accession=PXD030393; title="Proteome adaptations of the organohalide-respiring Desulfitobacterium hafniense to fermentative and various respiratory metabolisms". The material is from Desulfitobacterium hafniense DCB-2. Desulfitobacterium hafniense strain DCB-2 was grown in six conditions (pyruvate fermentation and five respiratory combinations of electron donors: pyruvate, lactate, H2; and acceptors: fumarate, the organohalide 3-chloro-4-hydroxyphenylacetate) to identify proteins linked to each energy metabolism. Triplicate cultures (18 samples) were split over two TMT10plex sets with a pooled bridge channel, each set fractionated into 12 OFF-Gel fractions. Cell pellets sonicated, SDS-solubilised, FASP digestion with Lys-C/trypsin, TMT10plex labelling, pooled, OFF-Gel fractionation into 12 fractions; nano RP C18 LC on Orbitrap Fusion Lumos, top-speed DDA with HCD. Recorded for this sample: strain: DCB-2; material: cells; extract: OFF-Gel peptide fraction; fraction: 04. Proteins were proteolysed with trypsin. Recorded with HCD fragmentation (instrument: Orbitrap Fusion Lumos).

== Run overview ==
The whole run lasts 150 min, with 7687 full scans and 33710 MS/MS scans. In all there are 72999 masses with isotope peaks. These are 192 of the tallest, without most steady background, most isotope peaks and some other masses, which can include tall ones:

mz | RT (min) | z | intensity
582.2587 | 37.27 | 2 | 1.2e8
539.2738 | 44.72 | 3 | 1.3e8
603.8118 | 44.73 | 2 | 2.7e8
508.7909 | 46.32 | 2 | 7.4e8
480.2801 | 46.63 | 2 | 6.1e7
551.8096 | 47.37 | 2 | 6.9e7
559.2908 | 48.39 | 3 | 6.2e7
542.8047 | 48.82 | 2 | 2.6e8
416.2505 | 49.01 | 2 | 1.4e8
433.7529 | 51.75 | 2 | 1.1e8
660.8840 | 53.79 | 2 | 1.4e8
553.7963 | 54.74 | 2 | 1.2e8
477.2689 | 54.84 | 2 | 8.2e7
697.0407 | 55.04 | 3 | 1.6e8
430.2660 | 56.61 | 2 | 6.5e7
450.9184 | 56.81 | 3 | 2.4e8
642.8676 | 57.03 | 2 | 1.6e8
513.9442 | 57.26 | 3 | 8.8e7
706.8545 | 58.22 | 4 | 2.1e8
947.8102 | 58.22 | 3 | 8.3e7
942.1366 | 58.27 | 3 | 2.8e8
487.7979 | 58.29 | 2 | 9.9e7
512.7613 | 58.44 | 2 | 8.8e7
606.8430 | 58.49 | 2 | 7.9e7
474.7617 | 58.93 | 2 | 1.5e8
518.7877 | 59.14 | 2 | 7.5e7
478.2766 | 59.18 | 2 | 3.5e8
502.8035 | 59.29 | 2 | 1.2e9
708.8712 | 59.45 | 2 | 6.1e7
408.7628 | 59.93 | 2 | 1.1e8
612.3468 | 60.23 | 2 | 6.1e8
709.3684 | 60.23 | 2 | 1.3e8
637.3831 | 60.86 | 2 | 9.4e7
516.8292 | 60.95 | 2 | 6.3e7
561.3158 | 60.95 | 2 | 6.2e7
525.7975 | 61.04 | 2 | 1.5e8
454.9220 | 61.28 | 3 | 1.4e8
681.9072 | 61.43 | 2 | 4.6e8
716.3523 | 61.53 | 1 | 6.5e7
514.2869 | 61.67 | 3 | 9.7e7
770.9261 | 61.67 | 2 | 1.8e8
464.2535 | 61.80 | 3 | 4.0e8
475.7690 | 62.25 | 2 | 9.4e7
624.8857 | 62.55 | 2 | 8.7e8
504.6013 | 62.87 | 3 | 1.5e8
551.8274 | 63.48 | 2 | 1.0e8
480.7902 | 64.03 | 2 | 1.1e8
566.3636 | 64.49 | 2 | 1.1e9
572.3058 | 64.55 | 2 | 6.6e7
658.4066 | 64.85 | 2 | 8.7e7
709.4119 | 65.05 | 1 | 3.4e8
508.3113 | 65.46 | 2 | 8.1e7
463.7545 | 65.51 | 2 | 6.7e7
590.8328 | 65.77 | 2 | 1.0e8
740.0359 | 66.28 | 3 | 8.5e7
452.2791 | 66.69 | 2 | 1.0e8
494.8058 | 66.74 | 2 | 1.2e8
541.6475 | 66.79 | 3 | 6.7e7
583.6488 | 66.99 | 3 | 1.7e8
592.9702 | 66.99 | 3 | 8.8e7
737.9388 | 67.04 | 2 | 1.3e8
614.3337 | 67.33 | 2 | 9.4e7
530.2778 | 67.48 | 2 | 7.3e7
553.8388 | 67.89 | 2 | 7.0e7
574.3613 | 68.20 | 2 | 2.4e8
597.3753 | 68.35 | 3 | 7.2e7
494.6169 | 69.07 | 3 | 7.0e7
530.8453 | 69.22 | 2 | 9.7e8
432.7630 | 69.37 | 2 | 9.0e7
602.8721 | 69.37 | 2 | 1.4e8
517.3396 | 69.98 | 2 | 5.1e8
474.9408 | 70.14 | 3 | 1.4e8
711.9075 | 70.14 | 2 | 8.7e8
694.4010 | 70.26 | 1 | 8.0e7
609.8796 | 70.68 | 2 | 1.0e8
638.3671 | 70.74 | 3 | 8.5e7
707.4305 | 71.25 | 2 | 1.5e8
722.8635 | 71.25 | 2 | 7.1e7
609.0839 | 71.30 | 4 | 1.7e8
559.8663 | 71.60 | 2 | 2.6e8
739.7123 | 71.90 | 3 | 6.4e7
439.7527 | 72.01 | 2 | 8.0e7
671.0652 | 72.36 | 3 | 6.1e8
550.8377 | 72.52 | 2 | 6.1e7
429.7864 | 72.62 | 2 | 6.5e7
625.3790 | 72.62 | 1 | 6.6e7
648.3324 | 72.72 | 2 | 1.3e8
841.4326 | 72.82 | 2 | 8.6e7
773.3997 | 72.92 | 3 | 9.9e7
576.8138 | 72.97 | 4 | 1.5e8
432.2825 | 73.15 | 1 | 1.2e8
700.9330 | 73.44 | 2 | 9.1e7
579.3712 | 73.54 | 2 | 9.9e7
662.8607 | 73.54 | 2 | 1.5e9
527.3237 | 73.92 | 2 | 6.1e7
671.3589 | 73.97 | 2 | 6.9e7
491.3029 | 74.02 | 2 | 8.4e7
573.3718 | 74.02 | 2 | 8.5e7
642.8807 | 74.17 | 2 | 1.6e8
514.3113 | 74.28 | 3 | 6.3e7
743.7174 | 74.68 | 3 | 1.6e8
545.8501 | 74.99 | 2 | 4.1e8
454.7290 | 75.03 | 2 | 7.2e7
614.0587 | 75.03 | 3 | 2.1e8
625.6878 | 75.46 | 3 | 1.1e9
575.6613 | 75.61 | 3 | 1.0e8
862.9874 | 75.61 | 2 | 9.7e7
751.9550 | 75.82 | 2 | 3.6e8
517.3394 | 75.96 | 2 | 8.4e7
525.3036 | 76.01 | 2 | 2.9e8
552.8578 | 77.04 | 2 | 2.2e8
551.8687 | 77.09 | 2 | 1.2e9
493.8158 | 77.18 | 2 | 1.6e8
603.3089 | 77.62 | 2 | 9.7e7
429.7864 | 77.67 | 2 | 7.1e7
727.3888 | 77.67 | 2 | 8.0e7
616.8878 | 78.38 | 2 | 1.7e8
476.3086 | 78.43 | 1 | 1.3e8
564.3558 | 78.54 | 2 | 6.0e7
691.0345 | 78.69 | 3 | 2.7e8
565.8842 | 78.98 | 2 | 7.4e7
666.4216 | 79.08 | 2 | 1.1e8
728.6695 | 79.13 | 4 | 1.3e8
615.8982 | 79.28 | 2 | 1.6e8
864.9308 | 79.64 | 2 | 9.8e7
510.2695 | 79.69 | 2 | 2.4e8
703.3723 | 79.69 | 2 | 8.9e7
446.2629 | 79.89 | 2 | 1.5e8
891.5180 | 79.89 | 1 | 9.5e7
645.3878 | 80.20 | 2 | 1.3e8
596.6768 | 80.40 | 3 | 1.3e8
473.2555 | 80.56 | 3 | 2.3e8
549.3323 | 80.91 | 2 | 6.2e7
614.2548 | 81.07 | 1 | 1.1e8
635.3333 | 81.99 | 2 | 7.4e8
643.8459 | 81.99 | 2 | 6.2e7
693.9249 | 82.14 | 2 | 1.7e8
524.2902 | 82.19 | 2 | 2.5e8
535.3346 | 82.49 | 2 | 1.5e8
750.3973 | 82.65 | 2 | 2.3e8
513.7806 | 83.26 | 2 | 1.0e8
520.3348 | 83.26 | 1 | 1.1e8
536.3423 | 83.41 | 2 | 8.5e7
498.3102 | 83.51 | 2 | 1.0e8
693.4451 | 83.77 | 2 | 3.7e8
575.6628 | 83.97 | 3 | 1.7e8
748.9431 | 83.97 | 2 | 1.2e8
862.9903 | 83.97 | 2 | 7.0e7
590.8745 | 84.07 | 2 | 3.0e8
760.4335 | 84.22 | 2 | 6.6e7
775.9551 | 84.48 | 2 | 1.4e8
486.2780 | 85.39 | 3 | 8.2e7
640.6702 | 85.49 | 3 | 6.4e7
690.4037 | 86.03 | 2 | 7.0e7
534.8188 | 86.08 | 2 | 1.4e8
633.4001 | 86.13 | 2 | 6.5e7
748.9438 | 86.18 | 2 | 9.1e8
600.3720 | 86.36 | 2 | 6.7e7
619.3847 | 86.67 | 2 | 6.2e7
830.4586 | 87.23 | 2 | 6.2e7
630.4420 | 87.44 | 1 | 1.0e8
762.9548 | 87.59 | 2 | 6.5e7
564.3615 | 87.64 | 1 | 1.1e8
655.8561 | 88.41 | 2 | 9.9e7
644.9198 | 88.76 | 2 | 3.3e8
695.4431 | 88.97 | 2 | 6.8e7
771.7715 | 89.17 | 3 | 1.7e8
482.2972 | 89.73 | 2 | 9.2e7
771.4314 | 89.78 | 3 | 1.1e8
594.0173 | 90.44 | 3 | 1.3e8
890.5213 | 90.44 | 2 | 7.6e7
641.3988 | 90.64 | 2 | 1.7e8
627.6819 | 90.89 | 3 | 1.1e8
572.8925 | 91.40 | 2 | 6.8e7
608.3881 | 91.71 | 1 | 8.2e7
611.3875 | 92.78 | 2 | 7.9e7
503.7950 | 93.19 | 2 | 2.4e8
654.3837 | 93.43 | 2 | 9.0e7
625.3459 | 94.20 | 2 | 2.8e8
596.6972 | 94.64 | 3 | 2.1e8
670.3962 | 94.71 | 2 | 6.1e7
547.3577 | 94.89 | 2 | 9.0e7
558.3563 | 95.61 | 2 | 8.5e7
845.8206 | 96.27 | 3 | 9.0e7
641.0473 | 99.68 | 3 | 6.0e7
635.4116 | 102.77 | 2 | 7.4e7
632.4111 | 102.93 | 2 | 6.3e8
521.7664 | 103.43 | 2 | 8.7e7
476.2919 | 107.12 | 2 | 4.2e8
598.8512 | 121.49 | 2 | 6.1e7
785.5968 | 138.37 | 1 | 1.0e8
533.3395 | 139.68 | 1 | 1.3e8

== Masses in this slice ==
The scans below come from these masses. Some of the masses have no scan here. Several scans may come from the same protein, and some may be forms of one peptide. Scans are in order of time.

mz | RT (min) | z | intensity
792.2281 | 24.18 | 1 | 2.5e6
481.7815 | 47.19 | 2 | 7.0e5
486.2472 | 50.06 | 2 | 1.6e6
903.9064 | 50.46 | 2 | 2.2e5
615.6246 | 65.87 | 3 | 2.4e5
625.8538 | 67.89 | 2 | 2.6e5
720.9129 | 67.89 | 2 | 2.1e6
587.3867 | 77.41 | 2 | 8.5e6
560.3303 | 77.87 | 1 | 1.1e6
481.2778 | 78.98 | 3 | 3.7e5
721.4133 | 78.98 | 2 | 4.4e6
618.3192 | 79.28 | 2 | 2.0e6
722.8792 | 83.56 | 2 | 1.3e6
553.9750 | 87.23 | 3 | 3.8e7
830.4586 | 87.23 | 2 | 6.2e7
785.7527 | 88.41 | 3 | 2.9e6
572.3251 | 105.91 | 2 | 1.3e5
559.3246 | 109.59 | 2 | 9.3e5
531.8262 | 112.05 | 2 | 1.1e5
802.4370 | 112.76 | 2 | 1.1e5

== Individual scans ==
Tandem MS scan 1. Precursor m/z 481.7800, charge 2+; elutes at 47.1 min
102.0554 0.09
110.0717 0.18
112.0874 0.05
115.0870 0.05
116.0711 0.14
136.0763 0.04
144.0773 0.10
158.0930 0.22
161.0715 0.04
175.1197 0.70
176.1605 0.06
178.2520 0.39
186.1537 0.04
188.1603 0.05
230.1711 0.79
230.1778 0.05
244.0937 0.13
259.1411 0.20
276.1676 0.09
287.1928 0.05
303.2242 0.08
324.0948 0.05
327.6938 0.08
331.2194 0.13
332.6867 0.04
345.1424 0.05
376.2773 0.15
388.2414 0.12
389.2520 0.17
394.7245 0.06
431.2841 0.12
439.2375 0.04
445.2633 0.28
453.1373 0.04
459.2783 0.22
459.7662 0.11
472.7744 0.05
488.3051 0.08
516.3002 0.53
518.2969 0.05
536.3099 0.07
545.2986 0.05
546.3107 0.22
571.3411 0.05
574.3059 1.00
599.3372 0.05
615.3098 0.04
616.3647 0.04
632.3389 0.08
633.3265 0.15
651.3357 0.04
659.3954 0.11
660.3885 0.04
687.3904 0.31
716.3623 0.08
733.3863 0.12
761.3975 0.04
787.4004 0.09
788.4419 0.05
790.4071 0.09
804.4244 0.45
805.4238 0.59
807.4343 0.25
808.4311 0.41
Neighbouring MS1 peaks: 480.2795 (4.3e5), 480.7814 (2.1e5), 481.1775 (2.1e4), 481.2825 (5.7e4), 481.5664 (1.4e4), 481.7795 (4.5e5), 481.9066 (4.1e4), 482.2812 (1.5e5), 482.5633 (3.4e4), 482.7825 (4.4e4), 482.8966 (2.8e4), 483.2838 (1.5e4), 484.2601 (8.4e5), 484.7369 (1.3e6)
Explained peaks: 175.1197 y_1 +R | 518.2969 y_4 +ITE | 632.3389 y_6 +GG | 331.2194 b_1 +[TMT6plex]-T | 388.2414 b_2 +G | 445.2633 b_3 +G | 659.3954 b_5 +IT | 788.4419 b_6 +E | 158.0930 y_1-NH3 | 615.3098 y_6-NH3 | 303.2242 a_1 | 472.7744 parent-H2O^2 | 102.0554 E immonium | 112.0874 R-NH3 immonium | 230.1711 cleaved tag
Top candidate: [TMT6plex]-TGGITER
Confidence in the match: 45%
Close rivals: another sequence or form [55%]
Source protein: Elongation factor P (efp, Q24UX6), if the peptide is right

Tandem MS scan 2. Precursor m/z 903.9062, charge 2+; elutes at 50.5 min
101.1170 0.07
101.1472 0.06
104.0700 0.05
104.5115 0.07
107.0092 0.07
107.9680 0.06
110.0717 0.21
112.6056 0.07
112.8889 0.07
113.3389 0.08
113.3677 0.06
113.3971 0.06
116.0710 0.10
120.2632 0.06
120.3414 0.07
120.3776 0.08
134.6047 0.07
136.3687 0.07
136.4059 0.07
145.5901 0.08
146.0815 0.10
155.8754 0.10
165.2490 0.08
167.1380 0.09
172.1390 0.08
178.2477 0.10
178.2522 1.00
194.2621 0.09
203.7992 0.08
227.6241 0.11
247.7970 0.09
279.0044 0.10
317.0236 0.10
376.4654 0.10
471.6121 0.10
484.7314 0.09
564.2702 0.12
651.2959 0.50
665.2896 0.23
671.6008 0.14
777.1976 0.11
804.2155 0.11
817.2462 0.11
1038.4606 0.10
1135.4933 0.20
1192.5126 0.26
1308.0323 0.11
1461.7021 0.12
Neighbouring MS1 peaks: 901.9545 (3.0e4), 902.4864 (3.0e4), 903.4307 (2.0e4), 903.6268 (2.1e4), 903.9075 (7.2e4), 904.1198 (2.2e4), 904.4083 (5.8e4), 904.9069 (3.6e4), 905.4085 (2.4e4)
Explained peaks: 564.2702 b_3 +[TMT6plex]-SSC[Carbamidomethyl] | 651.2959 b_4 +S | 1135.4933 b_10 | 1192.5126 b_11 +G | 665.2896 b_12^2 +H | 110.0717 H immonium
Top candidate: [TMT6plex]-SSC[Carbamidomethyl]SPGGTGDGHLM[Oxidation]AQ
Confidence in the match: 60%
Close rivals: another sequence or form [40%]
Source protein: Urocanate reductase (Dhaf_3960, B8FSI5), if the peptide is right

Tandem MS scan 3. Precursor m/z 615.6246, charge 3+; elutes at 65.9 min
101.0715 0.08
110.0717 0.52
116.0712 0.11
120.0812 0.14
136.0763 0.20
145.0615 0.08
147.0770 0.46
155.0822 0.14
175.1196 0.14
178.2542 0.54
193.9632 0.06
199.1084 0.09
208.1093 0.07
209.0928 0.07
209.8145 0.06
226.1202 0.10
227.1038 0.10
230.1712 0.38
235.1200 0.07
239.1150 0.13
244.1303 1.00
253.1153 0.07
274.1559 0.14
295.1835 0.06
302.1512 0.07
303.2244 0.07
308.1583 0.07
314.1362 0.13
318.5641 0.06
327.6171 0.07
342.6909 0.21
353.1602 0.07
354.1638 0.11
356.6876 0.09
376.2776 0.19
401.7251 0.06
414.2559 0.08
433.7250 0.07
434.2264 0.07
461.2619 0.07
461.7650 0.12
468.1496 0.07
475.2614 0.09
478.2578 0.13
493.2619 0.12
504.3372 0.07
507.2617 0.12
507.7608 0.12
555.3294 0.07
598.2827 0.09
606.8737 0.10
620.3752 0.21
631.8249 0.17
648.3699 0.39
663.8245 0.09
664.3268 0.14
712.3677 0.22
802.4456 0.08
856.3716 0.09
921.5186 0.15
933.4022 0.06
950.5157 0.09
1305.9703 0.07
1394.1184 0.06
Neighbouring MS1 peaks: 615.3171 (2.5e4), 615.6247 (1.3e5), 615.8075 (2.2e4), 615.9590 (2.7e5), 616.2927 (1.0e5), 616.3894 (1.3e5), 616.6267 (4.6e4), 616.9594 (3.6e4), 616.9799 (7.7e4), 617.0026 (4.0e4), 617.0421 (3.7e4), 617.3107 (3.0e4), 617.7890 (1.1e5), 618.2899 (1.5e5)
Explained peaks: nothing assigned
Top candidate: no reliable match

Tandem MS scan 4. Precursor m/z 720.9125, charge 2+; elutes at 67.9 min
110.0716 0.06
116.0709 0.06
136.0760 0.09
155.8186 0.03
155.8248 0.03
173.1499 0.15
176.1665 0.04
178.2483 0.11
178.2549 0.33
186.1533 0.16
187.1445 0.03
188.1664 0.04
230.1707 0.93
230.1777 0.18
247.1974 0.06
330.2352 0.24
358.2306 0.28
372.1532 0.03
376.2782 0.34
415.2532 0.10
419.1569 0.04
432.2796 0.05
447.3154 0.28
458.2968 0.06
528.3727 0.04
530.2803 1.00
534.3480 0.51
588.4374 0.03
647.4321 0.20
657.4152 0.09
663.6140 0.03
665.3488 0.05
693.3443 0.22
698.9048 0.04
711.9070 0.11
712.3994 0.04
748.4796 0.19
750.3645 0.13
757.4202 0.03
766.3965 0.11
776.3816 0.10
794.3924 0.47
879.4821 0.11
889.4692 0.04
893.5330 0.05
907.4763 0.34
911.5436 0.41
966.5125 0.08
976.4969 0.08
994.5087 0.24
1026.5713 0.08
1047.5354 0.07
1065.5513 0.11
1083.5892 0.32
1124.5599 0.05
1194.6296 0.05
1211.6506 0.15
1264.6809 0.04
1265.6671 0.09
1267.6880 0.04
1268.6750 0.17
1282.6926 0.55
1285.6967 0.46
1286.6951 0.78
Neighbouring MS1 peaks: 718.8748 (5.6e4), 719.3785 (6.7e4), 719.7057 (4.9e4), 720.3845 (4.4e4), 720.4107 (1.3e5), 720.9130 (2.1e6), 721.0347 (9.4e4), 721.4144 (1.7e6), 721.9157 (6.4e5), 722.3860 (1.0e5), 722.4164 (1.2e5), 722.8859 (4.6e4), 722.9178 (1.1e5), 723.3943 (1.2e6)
Explained peaks: 376.2782 y_1 +K[TMT6plex] | 447.3154 y_2 +A | 534.3480 y_3 +S | 647.4321 y_4 +I | 748.4796 y_5 +T | 911.5436 y_6 +Y | 1026.5713 y_7 +D | 1083.5892 y_8 +G | 358.2306 b_1 +[TMT6plex]-Q | 415.2532 b_2 +G | 530.2803 b_3 +D | 693.3443 b_4 +Y | 794.3924 b_5 +T | 907.4763 b_6 +I | 994.5087 b_7 +S | 1065.5513 b_8 +A | 893.5330 y_6-H2O | 776.3816 b_5-H2O | 889.4692 b_6-H2O | 976.4969 b_7-H2O | 1047.5354 b_8-H2O | 330.2352 a_1 | 665.3488 a_4 | 766.3965 a_5 | 879.4821 a_6 | 966.5125 a_7 | 711.9070 parent-H2O^2 | 712.3994 parent-NH3^2 | 136.0760 Y immonium | 230.1707 cleaved tag
Top candidate: [TMT6plex]-QGDYTISAK[TMT6plex]
Confidence in the match: 99%
Source protein: Urocanate reductase (Dhaf_3960, B8FSI5)

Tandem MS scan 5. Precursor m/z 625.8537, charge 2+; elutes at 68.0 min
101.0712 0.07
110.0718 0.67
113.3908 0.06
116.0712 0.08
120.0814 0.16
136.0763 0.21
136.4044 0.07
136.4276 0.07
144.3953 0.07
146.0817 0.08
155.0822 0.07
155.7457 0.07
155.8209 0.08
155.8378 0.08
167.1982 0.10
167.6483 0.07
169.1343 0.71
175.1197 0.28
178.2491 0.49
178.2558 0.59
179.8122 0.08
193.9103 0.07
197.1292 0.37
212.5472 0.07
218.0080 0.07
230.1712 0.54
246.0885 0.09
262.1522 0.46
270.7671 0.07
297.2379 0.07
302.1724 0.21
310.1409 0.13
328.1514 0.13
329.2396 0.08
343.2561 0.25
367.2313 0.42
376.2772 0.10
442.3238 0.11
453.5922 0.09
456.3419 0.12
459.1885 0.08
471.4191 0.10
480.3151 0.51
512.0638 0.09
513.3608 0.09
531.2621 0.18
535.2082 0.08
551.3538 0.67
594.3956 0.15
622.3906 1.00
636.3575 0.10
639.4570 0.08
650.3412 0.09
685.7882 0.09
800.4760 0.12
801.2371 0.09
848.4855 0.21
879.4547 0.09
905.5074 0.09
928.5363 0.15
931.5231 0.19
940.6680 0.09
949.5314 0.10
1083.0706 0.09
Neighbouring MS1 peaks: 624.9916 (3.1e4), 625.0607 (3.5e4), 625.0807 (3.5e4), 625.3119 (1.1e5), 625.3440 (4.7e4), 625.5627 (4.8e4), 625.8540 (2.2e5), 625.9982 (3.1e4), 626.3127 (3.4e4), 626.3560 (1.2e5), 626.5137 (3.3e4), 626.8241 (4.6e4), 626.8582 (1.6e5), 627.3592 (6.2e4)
Explained peaks: 302.1724 y_3 +PVS | 367.2313 b_1 +[TMT6plex]-H | 480.3151 b_2 +I | 551.3538 b_3 +A | 622.3906 b_4 +A | 848.4855 b_6 +PE | 949.5314 b_7 +T | 931.5231 b_7-H2O | 594.3956 a_4 | 310.1409 internal PET-H2O | 328.1514 internal PET | 110.0718 H immonium | 230.1712 cleaved tag
Top candidate: [TMT6plex]-HIAAPETPVS
Confidence in the match: 98%
Source protein: Beta-ketoacyl-[acyl-carrier-protein] synthase III (fabH, B8FRS6)

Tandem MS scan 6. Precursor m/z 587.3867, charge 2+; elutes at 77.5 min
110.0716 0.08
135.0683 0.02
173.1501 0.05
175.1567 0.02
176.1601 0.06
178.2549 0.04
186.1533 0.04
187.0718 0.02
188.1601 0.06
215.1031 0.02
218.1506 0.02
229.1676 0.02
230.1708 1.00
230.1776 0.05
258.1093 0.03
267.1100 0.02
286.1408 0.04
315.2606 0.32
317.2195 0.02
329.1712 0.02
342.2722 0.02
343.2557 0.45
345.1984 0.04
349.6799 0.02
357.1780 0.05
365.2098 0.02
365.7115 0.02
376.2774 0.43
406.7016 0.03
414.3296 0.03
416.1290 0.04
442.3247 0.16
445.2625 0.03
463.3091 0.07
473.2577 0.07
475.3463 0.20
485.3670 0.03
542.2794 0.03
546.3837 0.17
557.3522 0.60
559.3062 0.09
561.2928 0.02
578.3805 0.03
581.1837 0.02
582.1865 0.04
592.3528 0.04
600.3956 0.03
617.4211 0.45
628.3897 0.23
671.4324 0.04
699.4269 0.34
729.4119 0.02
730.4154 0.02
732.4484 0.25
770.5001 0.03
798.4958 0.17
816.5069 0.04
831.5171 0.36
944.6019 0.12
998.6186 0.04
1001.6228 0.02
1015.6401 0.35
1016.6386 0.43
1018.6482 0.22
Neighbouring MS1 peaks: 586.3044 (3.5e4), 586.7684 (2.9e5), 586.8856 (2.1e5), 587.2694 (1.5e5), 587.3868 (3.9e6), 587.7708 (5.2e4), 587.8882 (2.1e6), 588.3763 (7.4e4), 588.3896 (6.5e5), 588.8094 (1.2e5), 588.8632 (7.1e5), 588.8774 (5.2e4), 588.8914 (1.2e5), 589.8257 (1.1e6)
Explained peaks: 376.2774 y_1 +K[TMT6plex] | 475.3463 y_2 +V | 546.3837 y_3 +A | 617.4211 y_4 +A | 732.4484 y_5 +D | 831.5171 y_6 +V | 343.2557 b_1 +[TMT6plex]-I | 442.3247 b_2 +V | 557.3522 b_3 +D | 628.3897 b_4 +A | 699.4269 b_5 +A | 798.4958 b_6 +V | 600.3956 y_4-NH3 | 315.2606 a_1 | 414.3296 a_2 | 671.4324 a_5 | 770.5001 a_6 | 578.3805 parent-H2O^2 | 187.0718 internal DA | 215.1031 internal VD | 258.1093 internal DAA | 286.1408 internal VDA | 357.1780 internal VDAA | 230.1708 cleaved tag
Top candidate: [TMT6plex]-IVDAAVK[TMT6plex]
Confidence in the match: 99%
Source protein: Beta-ketoacyl-[acyl-carrier-protein] synthase III (fabH, B8FRS6)

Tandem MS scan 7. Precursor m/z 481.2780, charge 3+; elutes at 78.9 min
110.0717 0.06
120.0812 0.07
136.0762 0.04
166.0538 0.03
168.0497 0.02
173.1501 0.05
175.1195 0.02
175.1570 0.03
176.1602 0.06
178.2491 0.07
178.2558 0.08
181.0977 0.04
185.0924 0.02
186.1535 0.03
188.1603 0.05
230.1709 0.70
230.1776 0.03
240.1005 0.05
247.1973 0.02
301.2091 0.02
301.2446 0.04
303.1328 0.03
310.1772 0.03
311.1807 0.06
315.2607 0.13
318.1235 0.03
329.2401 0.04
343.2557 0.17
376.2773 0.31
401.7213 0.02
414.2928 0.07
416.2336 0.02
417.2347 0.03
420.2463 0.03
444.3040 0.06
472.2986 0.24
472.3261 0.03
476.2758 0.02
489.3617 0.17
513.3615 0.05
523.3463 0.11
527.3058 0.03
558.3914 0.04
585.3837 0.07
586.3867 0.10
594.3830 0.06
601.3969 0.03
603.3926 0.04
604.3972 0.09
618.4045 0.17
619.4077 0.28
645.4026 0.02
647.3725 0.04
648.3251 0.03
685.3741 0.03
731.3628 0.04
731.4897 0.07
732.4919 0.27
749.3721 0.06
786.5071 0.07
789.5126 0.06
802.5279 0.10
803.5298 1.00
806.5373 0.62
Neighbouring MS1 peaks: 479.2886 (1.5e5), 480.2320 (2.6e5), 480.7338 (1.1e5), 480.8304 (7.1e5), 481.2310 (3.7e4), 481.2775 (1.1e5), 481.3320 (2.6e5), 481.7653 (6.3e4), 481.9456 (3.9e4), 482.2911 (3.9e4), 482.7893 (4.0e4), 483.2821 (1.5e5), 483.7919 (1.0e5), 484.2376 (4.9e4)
Explained peaks: 376.2773 y_1 +K[TMT6plex] | 523.3463 y_2 +F | 594.3830 y_3 +A | 329.2401 b_1 +[TMT6plex]-V | 476.2758 b_2 +M[Oxidation] | 648.3251 b_4 +DG | 749.3721 b_5 +T | 527.3058 b_3-CH4SO | 685.3741 b_5-CH4SO | 731.3628 b_5-H2O | 301.2446 a_1 | 120.0812 F immonium | 230.1709 cleaved tag
Top candidate: [TMT6plex]-VM[Oxidation]DGTVAFK[TMT6plex]
Confidence in the match: 90%
Source protein: ATP synthase subunit delta (atpH, B8FZ37)

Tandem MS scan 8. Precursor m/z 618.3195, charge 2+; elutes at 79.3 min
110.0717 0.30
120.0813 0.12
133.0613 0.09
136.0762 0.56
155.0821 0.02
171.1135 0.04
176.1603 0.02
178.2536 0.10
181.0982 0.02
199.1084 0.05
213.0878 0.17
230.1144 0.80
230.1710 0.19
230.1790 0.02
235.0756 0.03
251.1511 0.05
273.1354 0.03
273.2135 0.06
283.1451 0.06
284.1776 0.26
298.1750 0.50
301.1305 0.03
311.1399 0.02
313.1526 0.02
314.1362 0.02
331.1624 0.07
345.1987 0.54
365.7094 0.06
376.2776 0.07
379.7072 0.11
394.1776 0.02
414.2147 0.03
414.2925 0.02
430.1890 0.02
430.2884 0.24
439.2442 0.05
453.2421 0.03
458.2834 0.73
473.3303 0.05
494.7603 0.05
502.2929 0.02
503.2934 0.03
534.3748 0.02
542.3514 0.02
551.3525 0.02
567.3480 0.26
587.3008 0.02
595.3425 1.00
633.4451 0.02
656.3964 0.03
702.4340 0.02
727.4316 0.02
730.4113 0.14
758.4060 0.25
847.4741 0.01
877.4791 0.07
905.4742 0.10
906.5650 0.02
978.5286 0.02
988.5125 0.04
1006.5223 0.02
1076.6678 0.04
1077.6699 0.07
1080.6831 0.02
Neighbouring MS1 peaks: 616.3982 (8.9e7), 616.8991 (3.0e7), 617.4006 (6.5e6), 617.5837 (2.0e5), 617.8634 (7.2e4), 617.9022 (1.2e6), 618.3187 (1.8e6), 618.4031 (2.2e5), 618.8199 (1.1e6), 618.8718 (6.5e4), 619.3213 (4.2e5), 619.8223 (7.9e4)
Explained peaks: 133.0613 y_1 +N | 230.1144 y_2 +P | 331.1624 y_3 +T | 345.1987 b_1 +[TMT6plex]-D | 458.2834 b_2 +I | 595.3425 b_3 +H | 758.4060 b_4 +Y | 379.7072 b_4^2 | 905.4742 b_5 +F | 453.2421 b_5^2 | 1006.5223 b_6 +T | 213.0878 y_2-NH3 | 313.1526 y_3-H2O | 314.1362 y_3-NH3 | 988.5125 b_6-H2O | 494.7603 b_6-H2O^2 | 430.2884 a_2 | 567.3480 a_3 | 730.4113 a_4 | 877.4791 a_5 | 978.5286 a_6 | 171.1135 internal TP-CO | 181.0982 internal TP-H2O | 199.1084 internal TP | 251.1511 internal IH | 273.1354 internal HY-CO | 283.1451 internal YF-CO | 301.1305 internal HY | 311.1399 internal YF | 414.2147 internal IHY | 110.0717 H immonium | 120.0813 F immonium | 136.0762 Y immonium | 230.1710 cleaved tag
Top candidate: [TMT6plex]-DIHYFTPN
Confidence in the match: 99%
Source protein: Sugar fermentation stimulation protein homolog (sfsA, B8FZM2)

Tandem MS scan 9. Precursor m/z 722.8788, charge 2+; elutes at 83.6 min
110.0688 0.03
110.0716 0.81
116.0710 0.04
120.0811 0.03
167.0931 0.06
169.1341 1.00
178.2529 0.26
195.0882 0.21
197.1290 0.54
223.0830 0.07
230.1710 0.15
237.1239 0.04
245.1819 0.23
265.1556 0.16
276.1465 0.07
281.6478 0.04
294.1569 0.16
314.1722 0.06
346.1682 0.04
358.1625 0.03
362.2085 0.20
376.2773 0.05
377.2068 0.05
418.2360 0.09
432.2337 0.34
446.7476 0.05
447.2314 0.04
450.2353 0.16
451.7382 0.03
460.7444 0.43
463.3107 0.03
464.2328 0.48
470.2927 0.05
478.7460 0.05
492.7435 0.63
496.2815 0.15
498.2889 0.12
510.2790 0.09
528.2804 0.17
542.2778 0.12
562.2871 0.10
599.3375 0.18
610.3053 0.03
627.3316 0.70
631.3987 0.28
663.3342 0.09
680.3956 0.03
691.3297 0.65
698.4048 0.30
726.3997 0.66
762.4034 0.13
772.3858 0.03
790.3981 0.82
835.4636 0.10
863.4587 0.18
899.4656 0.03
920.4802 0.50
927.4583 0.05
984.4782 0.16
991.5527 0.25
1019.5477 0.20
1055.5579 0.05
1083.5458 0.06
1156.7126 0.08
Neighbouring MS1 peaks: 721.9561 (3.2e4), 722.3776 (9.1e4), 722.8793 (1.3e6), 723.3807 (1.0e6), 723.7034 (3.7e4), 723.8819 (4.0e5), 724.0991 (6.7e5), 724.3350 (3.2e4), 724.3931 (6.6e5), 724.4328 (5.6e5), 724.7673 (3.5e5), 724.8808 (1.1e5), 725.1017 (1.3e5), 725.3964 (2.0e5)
Explained peaks: 265.1556 y_2 +VF | 362.2085 y_3 +P | 377.2068 b_1 +[TMT6plex]-M[Oxidation] | 562.2871 b_3 +GQ | 691.3297 b_4 +E | 790.3981 b_5 +V | 927.4583 b_6 +H | 464.2328 b_6^2 | 984.4782 b_7 +G | 492.7435 b_7^2 | 1083.5458 b_8 +V | 542.2778 b_8^2 | 498.2889 b_3-CH4SO | 627.3316 b_4-CH4SO | 726.3997 b_5-CH4SO | 772.3858 b_5-H2O | 863.4587 b_6-CH4SO | 920.4802 b_7-CH4SO | 1019.5477 b_8-CH4SO | 663.3342 a_4 | 762.4034 a_5 | 899.4656 a_6 | 1055.5579 a_8 | 294.1569 internal VHG | 110.0716 H immonium | 120.0811 F immonium | 230.1710 cleaved tag
Top candidate: [TMT6plex]-M[Oxidation]GQEVHGVPVF
Confidence in the match: 99%
Source protein: CoA-binding domain protein (Dhaf_3087, B8G049)

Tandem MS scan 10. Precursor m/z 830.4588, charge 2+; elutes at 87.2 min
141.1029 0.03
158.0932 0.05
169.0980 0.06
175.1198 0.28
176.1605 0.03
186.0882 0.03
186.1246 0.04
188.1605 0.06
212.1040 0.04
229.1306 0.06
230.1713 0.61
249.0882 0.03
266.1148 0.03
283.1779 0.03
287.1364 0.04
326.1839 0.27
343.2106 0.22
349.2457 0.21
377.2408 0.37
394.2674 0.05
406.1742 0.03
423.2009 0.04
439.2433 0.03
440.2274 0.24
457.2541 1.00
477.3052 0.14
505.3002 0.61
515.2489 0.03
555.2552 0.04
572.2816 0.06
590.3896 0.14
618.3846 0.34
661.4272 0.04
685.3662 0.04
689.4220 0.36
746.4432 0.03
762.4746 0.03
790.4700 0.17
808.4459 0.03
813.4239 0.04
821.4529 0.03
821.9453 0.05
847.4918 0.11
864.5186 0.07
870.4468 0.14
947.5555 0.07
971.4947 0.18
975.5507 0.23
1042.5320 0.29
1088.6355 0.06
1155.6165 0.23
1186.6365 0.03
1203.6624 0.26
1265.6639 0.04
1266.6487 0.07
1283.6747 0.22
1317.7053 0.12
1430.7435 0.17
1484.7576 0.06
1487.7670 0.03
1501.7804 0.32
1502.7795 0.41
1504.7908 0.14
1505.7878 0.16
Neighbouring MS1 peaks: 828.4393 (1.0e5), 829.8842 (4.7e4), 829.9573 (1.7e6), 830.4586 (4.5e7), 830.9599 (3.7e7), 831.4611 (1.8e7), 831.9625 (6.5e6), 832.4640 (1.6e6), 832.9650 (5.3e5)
Explained peaks: 175.1198 y_1 +R | 343.2106 y_3 +PA | 457.2541 y_4 +N | 572.2816 y_5 +D | 685.3662 y_6 +L | 813.4239 y_7 +Q | 870.4468 y_8 +G | 971.4947 y_9 +T | 1042.5320 y_10 +A | 1155.6165 y_11 +L | 1283.6747 y_12 +Q | 377.2408 b_1 +[TMT6plex]-F | 505.3002 b_2 +Q | 618.3846 b_3 +L | 689.4220 b_4 +A | 790.4700 b_5 +T | 847.4918 b_6 +G | 975.5507 b_7 +Q | 1088.6355 b_8 +L | 1203.6624 b_9 +D | 1317.7053 b_10 +N | 158.0932 y_1-NH3 | 229.1306 y_2-NH3 | 326.1839 y_3-NH3 | 439.2433 y_4-H2O | 440.2274 y_4-NH3 | 555.2552 y_5-NH3 | 1265.6639 y_12-H2O | 1266.6487 y_12-NH3 | 1186.6365 b_9-NH3 | 349.2457 a_1 | 477.3052 a_2 | 590.3896 a_3 | 661.4272 a_4 | 762.4746 a_5 | 947.5555 a_7 | 821.4529 parent-H2O^2 | 821.9453 parent-NH3^2 | 141.1029 internal PA-CO | 169.0980 internal PA | 186.0882 internal GQ | 212.1040 internal NP | 287.1364 internal TGQ | 230.1713 cleaved tag
Top candidate: [TMT6plex]-FQLATGQLDNPAR
Confidence in the match: 99%
Source protein: Large ribosomal subunit protein uL29 (rpmC, B8G1X4)

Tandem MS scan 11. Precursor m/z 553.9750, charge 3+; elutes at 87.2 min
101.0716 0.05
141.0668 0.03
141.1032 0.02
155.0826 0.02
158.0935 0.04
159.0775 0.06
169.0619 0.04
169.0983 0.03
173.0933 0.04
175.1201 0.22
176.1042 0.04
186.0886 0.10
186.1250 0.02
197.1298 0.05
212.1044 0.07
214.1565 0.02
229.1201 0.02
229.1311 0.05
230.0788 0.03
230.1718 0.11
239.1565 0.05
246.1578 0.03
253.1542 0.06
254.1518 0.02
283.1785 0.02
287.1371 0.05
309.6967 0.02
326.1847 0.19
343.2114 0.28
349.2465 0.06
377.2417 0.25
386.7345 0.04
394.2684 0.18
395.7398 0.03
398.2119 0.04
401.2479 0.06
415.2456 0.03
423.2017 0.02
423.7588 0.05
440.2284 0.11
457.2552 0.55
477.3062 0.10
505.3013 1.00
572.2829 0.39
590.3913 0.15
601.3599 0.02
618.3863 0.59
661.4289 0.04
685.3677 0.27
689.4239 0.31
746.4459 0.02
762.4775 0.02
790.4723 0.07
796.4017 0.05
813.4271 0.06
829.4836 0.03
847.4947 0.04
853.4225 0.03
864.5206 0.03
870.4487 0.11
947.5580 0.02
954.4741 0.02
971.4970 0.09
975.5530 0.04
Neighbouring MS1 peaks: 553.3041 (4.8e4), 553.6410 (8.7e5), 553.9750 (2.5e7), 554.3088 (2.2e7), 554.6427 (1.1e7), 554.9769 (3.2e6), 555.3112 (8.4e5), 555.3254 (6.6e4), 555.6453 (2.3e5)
The same neutral mass as scan 10, in a different charge state and at about the same time. Shared peaks include that scan's y_1, y_3, y_4, y_5, y_6, y_7, y_8 and y_9.
Explained peaks: 175.1201 y_1 +R | 246.1578 y_2 +A | 343.2114 y_3 +P | 457.2552 y_4 +N | 229.1311 y_4^2 | 572.2829 y_5 +D | 685.3677 y_6 +L | 813.4271 y_7 +Q | 870.4487 y_8 +G | 971.4970 y_9 +T | 377.2417 b_1 +[TMT6plex]-F | 505.3013 b_2 +Q | 618.3863 b_3 +L | 689.4239 b_4 +A | 790.4723 b_5 +T | 847.4947 b_6 +G | 975.5530 b_7 +Q | 158.0935 y_1-NH3 | 326.1847 y_3-NH3 | 440.2284 y_4-NH3 | 796.4017 y_7-NH3 | 398.2119 y_7-H2O^2 | 853.4225 y_8-NH3 | 954.4741 y_9-NH3 | 601.3599 b_3-NH3 | 829.4836 b_6-H2O | 349.2465 a_1 | 477.3062 a_2 | 590.3913 a_3 | 661.4289 a_4 | 762.4775 a_5 | 947.5580 a_7 | 141.0668 internal TG-H2O | 141.1032 internal PA-CO | 155.0826 internal AT-H2O | 159.0775 internal TG | 169.0983 internal PA | 173.0933 internal AT | 186.0886 internal GQ | 212.1044 internal NP | 229.1201 internal LD | 230.0788 internal DN | 287.1371 internal TGQ | 101.0716 Q immonium | 230.1718 cleaved tag
Top candidate: [TMT6plex]-FQLATGQLDNPAR
Confidence in the match: 99%
Source protein: Large ribosomal subunit protein uL29 (rpmC, B8G1X4)

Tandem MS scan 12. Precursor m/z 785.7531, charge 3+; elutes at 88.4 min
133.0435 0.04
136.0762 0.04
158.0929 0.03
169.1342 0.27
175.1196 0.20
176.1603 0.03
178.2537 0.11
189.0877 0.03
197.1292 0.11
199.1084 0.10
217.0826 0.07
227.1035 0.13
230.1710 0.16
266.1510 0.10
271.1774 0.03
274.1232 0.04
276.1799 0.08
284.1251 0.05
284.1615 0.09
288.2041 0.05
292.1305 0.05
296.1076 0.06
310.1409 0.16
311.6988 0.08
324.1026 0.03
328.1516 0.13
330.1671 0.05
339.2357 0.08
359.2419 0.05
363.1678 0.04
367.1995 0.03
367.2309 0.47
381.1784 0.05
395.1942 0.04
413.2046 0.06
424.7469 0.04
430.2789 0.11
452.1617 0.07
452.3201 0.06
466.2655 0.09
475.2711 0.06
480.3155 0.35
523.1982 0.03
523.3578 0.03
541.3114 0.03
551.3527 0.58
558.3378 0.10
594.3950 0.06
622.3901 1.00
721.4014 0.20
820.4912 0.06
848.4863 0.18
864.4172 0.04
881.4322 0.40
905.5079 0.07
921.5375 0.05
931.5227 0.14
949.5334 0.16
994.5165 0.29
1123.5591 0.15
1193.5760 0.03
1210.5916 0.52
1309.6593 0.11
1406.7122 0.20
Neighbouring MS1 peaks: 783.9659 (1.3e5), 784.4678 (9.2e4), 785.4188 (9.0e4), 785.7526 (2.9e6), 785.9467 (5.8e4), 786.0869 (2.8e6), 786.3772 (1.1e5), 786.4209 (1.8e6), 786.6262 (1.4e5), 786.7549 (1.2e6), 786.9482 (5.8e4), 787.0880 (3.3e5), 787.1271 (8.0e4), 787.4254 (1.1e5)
Compared with scan 5, the neutral mass is about 1104.54 Da heavier. Recurring here: that scan's b_1, b_2, b_3, b_4, b_6 and b_7. Moved by the same mass: that scan's y_3 to 1406.7122 (y_12 here).
Explained peaks: 175.1196 y_1 +R | 288.2041 y_2 +L | 359.2419 y_3 +A | 430.2789 y_4 +A | 558.3378 y_5 +Q | 721.4014 y_6 +Y | 881.4322 y_7 +C[Carbamidomethyl] | 994.5165 y_8 +L | 1123.5591 y_9 +E | 1210.5916 y_10 +S | 1309.6593 y_11 +V | 1406.7122 y_12 +P | 367.2309 b_1 +[TMT6plex]-H | 480.3155 b_2 +I | 551.3527 b_3 +A | 276.1799 b_3^2 | 622.3901 b_4 +A | 311.6988 b_4^2 | 848.4863 b_6 +PE | 424.7469 b_6^2 | 949.5334 b_7 +T | 475.2711 b_7^2 | 158.0929 y_1-NH3 | 271.1774 y_2-NH3 | 541.3114 y_5-NH3 | 1193.5760 y_10-NH3 | 931.5227 b_7-H2O | 466.2655 b_7-H2O^2 | 339.2357 a_1 | 452.3201 a_2 | 523.3578 a_3 | 594.3950 a_4 | 820.4912 a_6 | 921.5375 a_7 | 169.1342 internal PV-CO | 189.0877 internal SE-CO | 197.1292 internal PV | 199.1084 internal TP | 217.0826 internal SE | 227.1035 internal PE | 266.1510 internal PVS-H2O | 274.1232 internal LC[Carbamidomethyl] | 284.1615 internal PVS | 292.1305 internal YQ | 296.1076 internal C[Carbamidomethyl]Y-CO | 310.1409 internal PET-H2O | 324.1026 internal C[Carbamidomethyl]Y | 328.1516 internal PET | 330.1671 internal SEL | 363.1678 internal YQA | 413.2046 internal PVSE | 452.1617 internal C[Carbamidomethyl]YQ | 523.1982 internal C[Carbamidomethyl]YQA | 133.0435 C(cam) immonium | 136.0762 Y immonium | 230.1710 cleaved tag
Top candidate: [TMT6plex]-HIAAPETPVSELC[Carbamidomethyl]YQAALR
Confidence in the match: 99%
Source protein: Beta-ketoacyl-[acyl-carrier-protein] synthase III (fabH, B8FRS6)

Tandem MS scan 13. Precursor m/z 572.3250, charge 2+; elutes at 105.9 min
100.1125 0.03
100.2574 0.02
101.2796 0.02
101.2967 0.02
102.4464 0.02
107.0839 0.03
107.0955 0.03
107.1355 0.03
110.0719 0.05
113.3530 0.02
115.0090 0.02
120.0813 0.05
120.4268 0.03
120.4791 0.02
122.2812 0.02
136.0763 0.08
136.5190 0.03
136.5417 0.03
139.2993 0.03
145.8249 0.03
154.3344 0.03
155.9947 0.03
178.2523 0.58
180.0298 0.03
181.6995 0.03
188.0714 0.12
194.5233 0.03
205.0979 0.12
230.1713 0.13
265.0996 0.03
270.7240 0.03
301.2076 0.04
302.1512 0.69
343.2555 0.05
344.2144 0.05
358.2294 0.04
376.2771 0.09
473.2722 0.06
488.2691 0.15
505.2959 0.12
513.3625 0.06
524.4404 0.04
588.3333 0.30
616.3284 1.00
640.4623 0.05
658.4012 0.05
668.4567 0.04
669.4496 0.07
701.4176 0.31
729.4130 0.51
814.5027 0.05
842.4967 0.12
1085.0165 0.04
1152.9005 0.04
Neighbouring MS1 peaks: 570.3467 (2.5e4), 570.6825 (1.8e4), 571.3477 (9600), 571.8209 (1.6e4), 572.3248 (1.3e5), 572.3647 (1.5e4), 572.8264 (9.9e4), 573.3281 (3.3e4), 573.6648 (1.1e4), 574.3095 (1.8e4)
Explained peaks: 205.0979 y_1 +W | 302.1512 y_2 +P | 344.2144 b_1 +[TMT6plex]-N | 488.2691 b_3 +SG | 616.3284 b_4 +Q | 729.4130 b_5 +I | 842.4967 b_6 +I | 588.3333 a_4 | 701.4176 a_5 | 814.5027 a_6 | 230.1713 cleaved tag
Top candidate: [TMT6plex]-NSGQIIPW
Confidence in the match: 99%
Source protein: 4Fe-4S ferredoxin iron-sulfur binding domain protein (Dhaf_0675, B8FVV4)

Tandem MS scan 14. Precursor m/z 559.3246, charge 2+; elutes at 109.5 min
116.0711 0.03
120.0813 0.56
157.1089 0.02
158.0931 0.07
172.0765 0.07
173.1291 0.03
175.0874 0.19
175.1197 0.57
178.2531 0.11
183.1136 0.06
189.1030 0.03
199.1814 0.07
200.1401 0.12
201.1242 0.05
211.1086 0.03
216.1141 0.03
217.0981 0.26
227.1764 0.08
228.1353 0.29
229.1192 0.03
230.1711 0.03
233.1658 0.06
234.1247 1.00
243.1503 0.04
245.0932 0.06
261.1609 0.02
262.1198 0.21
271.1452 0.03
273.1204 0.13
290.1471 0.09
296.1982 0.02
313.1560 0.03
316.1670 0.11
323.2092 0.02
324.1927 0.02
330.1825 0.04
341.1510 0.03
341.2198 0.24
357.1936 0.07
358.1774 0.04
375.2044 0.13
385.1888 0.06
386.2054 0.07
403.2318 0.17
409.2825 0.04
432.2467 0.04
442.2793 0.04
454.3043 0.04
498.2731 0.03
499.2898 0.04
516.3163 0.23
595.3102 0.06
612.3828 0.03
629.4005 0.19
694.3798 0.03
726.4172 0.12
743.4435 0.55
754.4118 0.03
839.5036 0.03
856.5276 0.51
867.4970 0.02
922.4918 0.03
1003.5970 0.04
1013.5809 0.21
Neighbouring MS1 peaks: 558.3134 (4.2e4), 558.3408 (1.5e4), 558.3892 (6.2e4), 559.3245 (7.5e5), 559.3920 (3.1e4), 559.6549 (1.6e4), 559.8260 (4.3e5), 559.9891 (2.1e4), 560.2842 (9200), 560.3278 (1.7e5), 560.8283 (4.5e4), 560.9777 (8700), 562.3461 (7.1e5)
Explained peaks: 175.1197 y_1 +R | 290.1471 y_2 +D | 403.2318 y_3 +I | 516.3163 y_4 +L | 629.4005 y_5 +L | 743.4435 y_6 +N | 856.5276 y_7 +L | 1003.5970 y_8 +F | 262.1198 b_2 +NF | 375.2044 b_3 +L | 157.1089 y_1-H2O | 158.0931 y_1-NH3 | 273.1204 y_2-NH3 | 386.2054 y_3-NH3 | 499.2898 y_4-NH3 | 726.4172 y_6-NH3 | 839.5036 y_7-NH3 | 245.0932 b_2-NH3 | 357.1936 b_3-H2O | 358.1774 b_3-NH3 | 234.1247 a_2 | 199.1814 internal LL-CO | 200.1401 internal LN-CO | 201.1242 internal ID-CO | 227.1764 internal LL | 228.1353 internal LN | 229.1192 internal ID | 233.1658 internal FL-CO | 261.1609 internal FL | 341.2198 internal LNL | 454.3043 internal LNLL | 120.0813 F immonium
Top candidate: NFLNLLIDR
Confidence in the match: 99%
Source protein: ATP synthase subunit delta (atpH, B8FZ37)

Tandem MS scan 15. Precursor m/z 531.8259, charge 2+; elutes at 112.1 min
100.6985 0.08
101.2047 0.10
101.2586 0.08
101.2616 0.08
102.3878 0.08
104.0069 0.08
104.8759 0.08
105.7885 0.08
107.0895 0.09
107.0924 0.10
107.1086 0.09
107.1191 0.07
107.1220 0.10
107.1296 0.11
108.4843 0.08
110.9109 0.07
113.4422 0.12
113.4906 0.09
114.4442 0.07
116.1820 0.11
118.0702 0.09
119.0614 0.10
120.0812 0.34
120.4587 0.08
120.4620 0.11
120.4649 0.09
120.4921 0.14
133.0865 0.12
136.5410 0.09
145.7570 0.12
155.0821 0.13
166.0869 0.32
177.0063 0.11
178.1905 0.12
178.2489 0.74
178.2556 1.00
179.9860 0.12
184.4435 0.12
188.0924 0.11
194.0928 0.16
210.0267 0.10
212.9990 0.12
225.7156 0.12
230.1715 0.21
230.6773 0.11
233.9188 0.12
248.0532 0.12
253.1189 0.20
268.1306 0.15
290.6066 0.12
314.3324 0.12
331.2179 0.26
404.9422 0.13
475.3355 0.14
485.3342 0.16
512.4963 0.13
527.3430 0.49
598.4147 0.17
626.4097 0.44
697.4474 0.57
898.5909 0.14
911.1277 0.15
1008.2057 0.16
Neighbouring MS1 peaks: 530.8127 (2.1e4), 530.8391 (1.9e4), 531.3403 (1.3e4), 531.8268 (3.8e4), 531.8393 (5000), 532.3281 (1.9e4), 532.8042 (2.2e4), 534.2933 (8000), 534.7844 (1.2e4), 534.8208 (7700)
Explained peaks: 166.0869 y_1 +F | 253.1189 y_2 +S | 331.2179 b_1 +[TMT6plex]-T | 527.3430 b_3 +PV | 626.4097 b_4 +V | 697.4474 b_5 +A | 598.4147 a_4 | 120.0812 F immonium | 230.1715 cleaved tag
Top candidate: [TMT6plex]-TPVVAISF
Confidence in the match: 99%
Source protein: Quaternary amine transport ATP-binding protein (Dhaf_2804, B8FXA9)

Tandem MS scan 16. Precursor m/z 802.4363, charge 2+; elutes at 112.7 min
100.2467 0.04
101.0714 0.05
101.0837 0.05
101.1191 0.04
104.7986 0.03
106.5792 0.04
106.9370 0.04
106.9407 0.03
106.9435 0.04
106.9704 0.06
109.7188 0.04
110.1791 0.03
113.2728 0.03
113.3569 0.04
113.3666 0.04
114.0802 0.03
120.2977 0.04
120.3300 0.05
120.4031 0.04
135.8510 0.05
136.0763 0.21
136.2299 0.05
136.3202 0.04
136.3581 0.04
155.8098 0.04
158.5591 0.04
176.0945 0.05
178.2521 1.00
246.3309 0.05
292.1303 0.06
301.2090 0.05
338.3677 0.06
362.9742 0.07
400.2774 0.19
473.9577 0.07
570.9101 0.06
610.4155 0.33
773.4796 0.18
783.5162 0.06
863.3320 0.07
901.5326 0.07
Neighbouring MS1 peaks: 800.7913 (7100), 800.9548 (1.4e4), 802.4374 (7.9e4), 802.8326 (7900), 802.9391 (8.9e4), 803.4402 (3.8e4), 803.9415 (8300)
Explained peaks: nothing assigned
Top candidate: not identified

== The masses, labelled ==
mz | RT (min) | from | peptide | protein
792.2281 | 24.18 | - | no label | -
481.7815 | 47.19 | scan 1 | [TMT6plex]-TGGITER (only a guess) | efp, if the peptide is right
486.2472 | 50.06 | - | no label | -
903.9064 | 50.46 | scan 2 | [TMT6plex]-SSC[Carbamidomethyl]SPGGTGDGHLM[Oxidation]AQ (uncertain) | Urocanate reductase (B8FSI5), if the peptide is right
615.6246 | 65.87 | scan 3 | no label | -
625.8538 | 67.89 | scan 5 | [TMT6plex]-HIAAPETPVS | fabH
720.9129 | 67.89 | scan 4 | [TMT6plex]-QGDYTISAK[TMT6plex] | Urocanate reductase (B8FSI5)
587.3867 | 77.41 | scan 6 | [TMT6plex]-IVDAAVK[TMT6plex] | fabH
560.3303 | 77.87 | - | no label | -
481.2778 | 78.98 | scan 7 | [TMT6plex]-VM[Oxidation]DGTVAFK[TMT6plex] | atpH
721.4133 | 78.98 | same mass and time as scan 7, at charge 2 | [TMT6plex]-VM[Oxidation]DGTVAFK[TMT6plex] | atpH
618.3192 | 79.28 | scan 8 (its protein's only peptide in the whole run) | [TMT6plex]-DIHYFTPN | sfsA (rests on one peptide)
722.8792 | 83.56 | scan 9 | [TMT6plex]-M[Oxidation]GQEVHGVPVF | CoA-binding domain protein (B8G049)
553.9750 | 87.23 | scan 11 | [TMT6plex]-FQLATGQLDNPAR | rpmC
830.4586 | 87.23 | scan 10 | [TMT6plex]-FQLATGQLDNPAR | rpmC
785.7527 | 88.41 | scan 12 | [TMT6plex]-HIAAPETPVSELC[Carbamidomethyl]YQAALR | fabH
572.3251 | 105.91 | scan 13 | [TMT6plex]-NSGQIIPW | 4Fe-4S ferredoxin iron-sulfur binding domain protein (B8FVV4)
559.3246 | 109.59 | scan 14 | NFLNLLIDR | atpH
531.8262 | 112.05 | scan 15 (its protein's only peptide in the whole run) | [TMT6plex]-TPVVAISF | Quaternary amine transport ATP-binding protein (B8FXA9) (rests on one peptide)
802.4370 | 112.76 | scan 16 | no label | -

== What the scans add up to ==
- Scans 5, 6 and 12: 3 peptides of Beta-ketoacyl-[acyl-carrier-protein] synthase III (fabH, B8FRS6). These scans cover residues 44-62 and 259-265 of its 331 residues.
- Scans 7 and 14: 2 peptides of ATP synthase subunit delta (atpH, B8FZ37). These scans cover residues 75-83 and 159-167 of its 178 residues.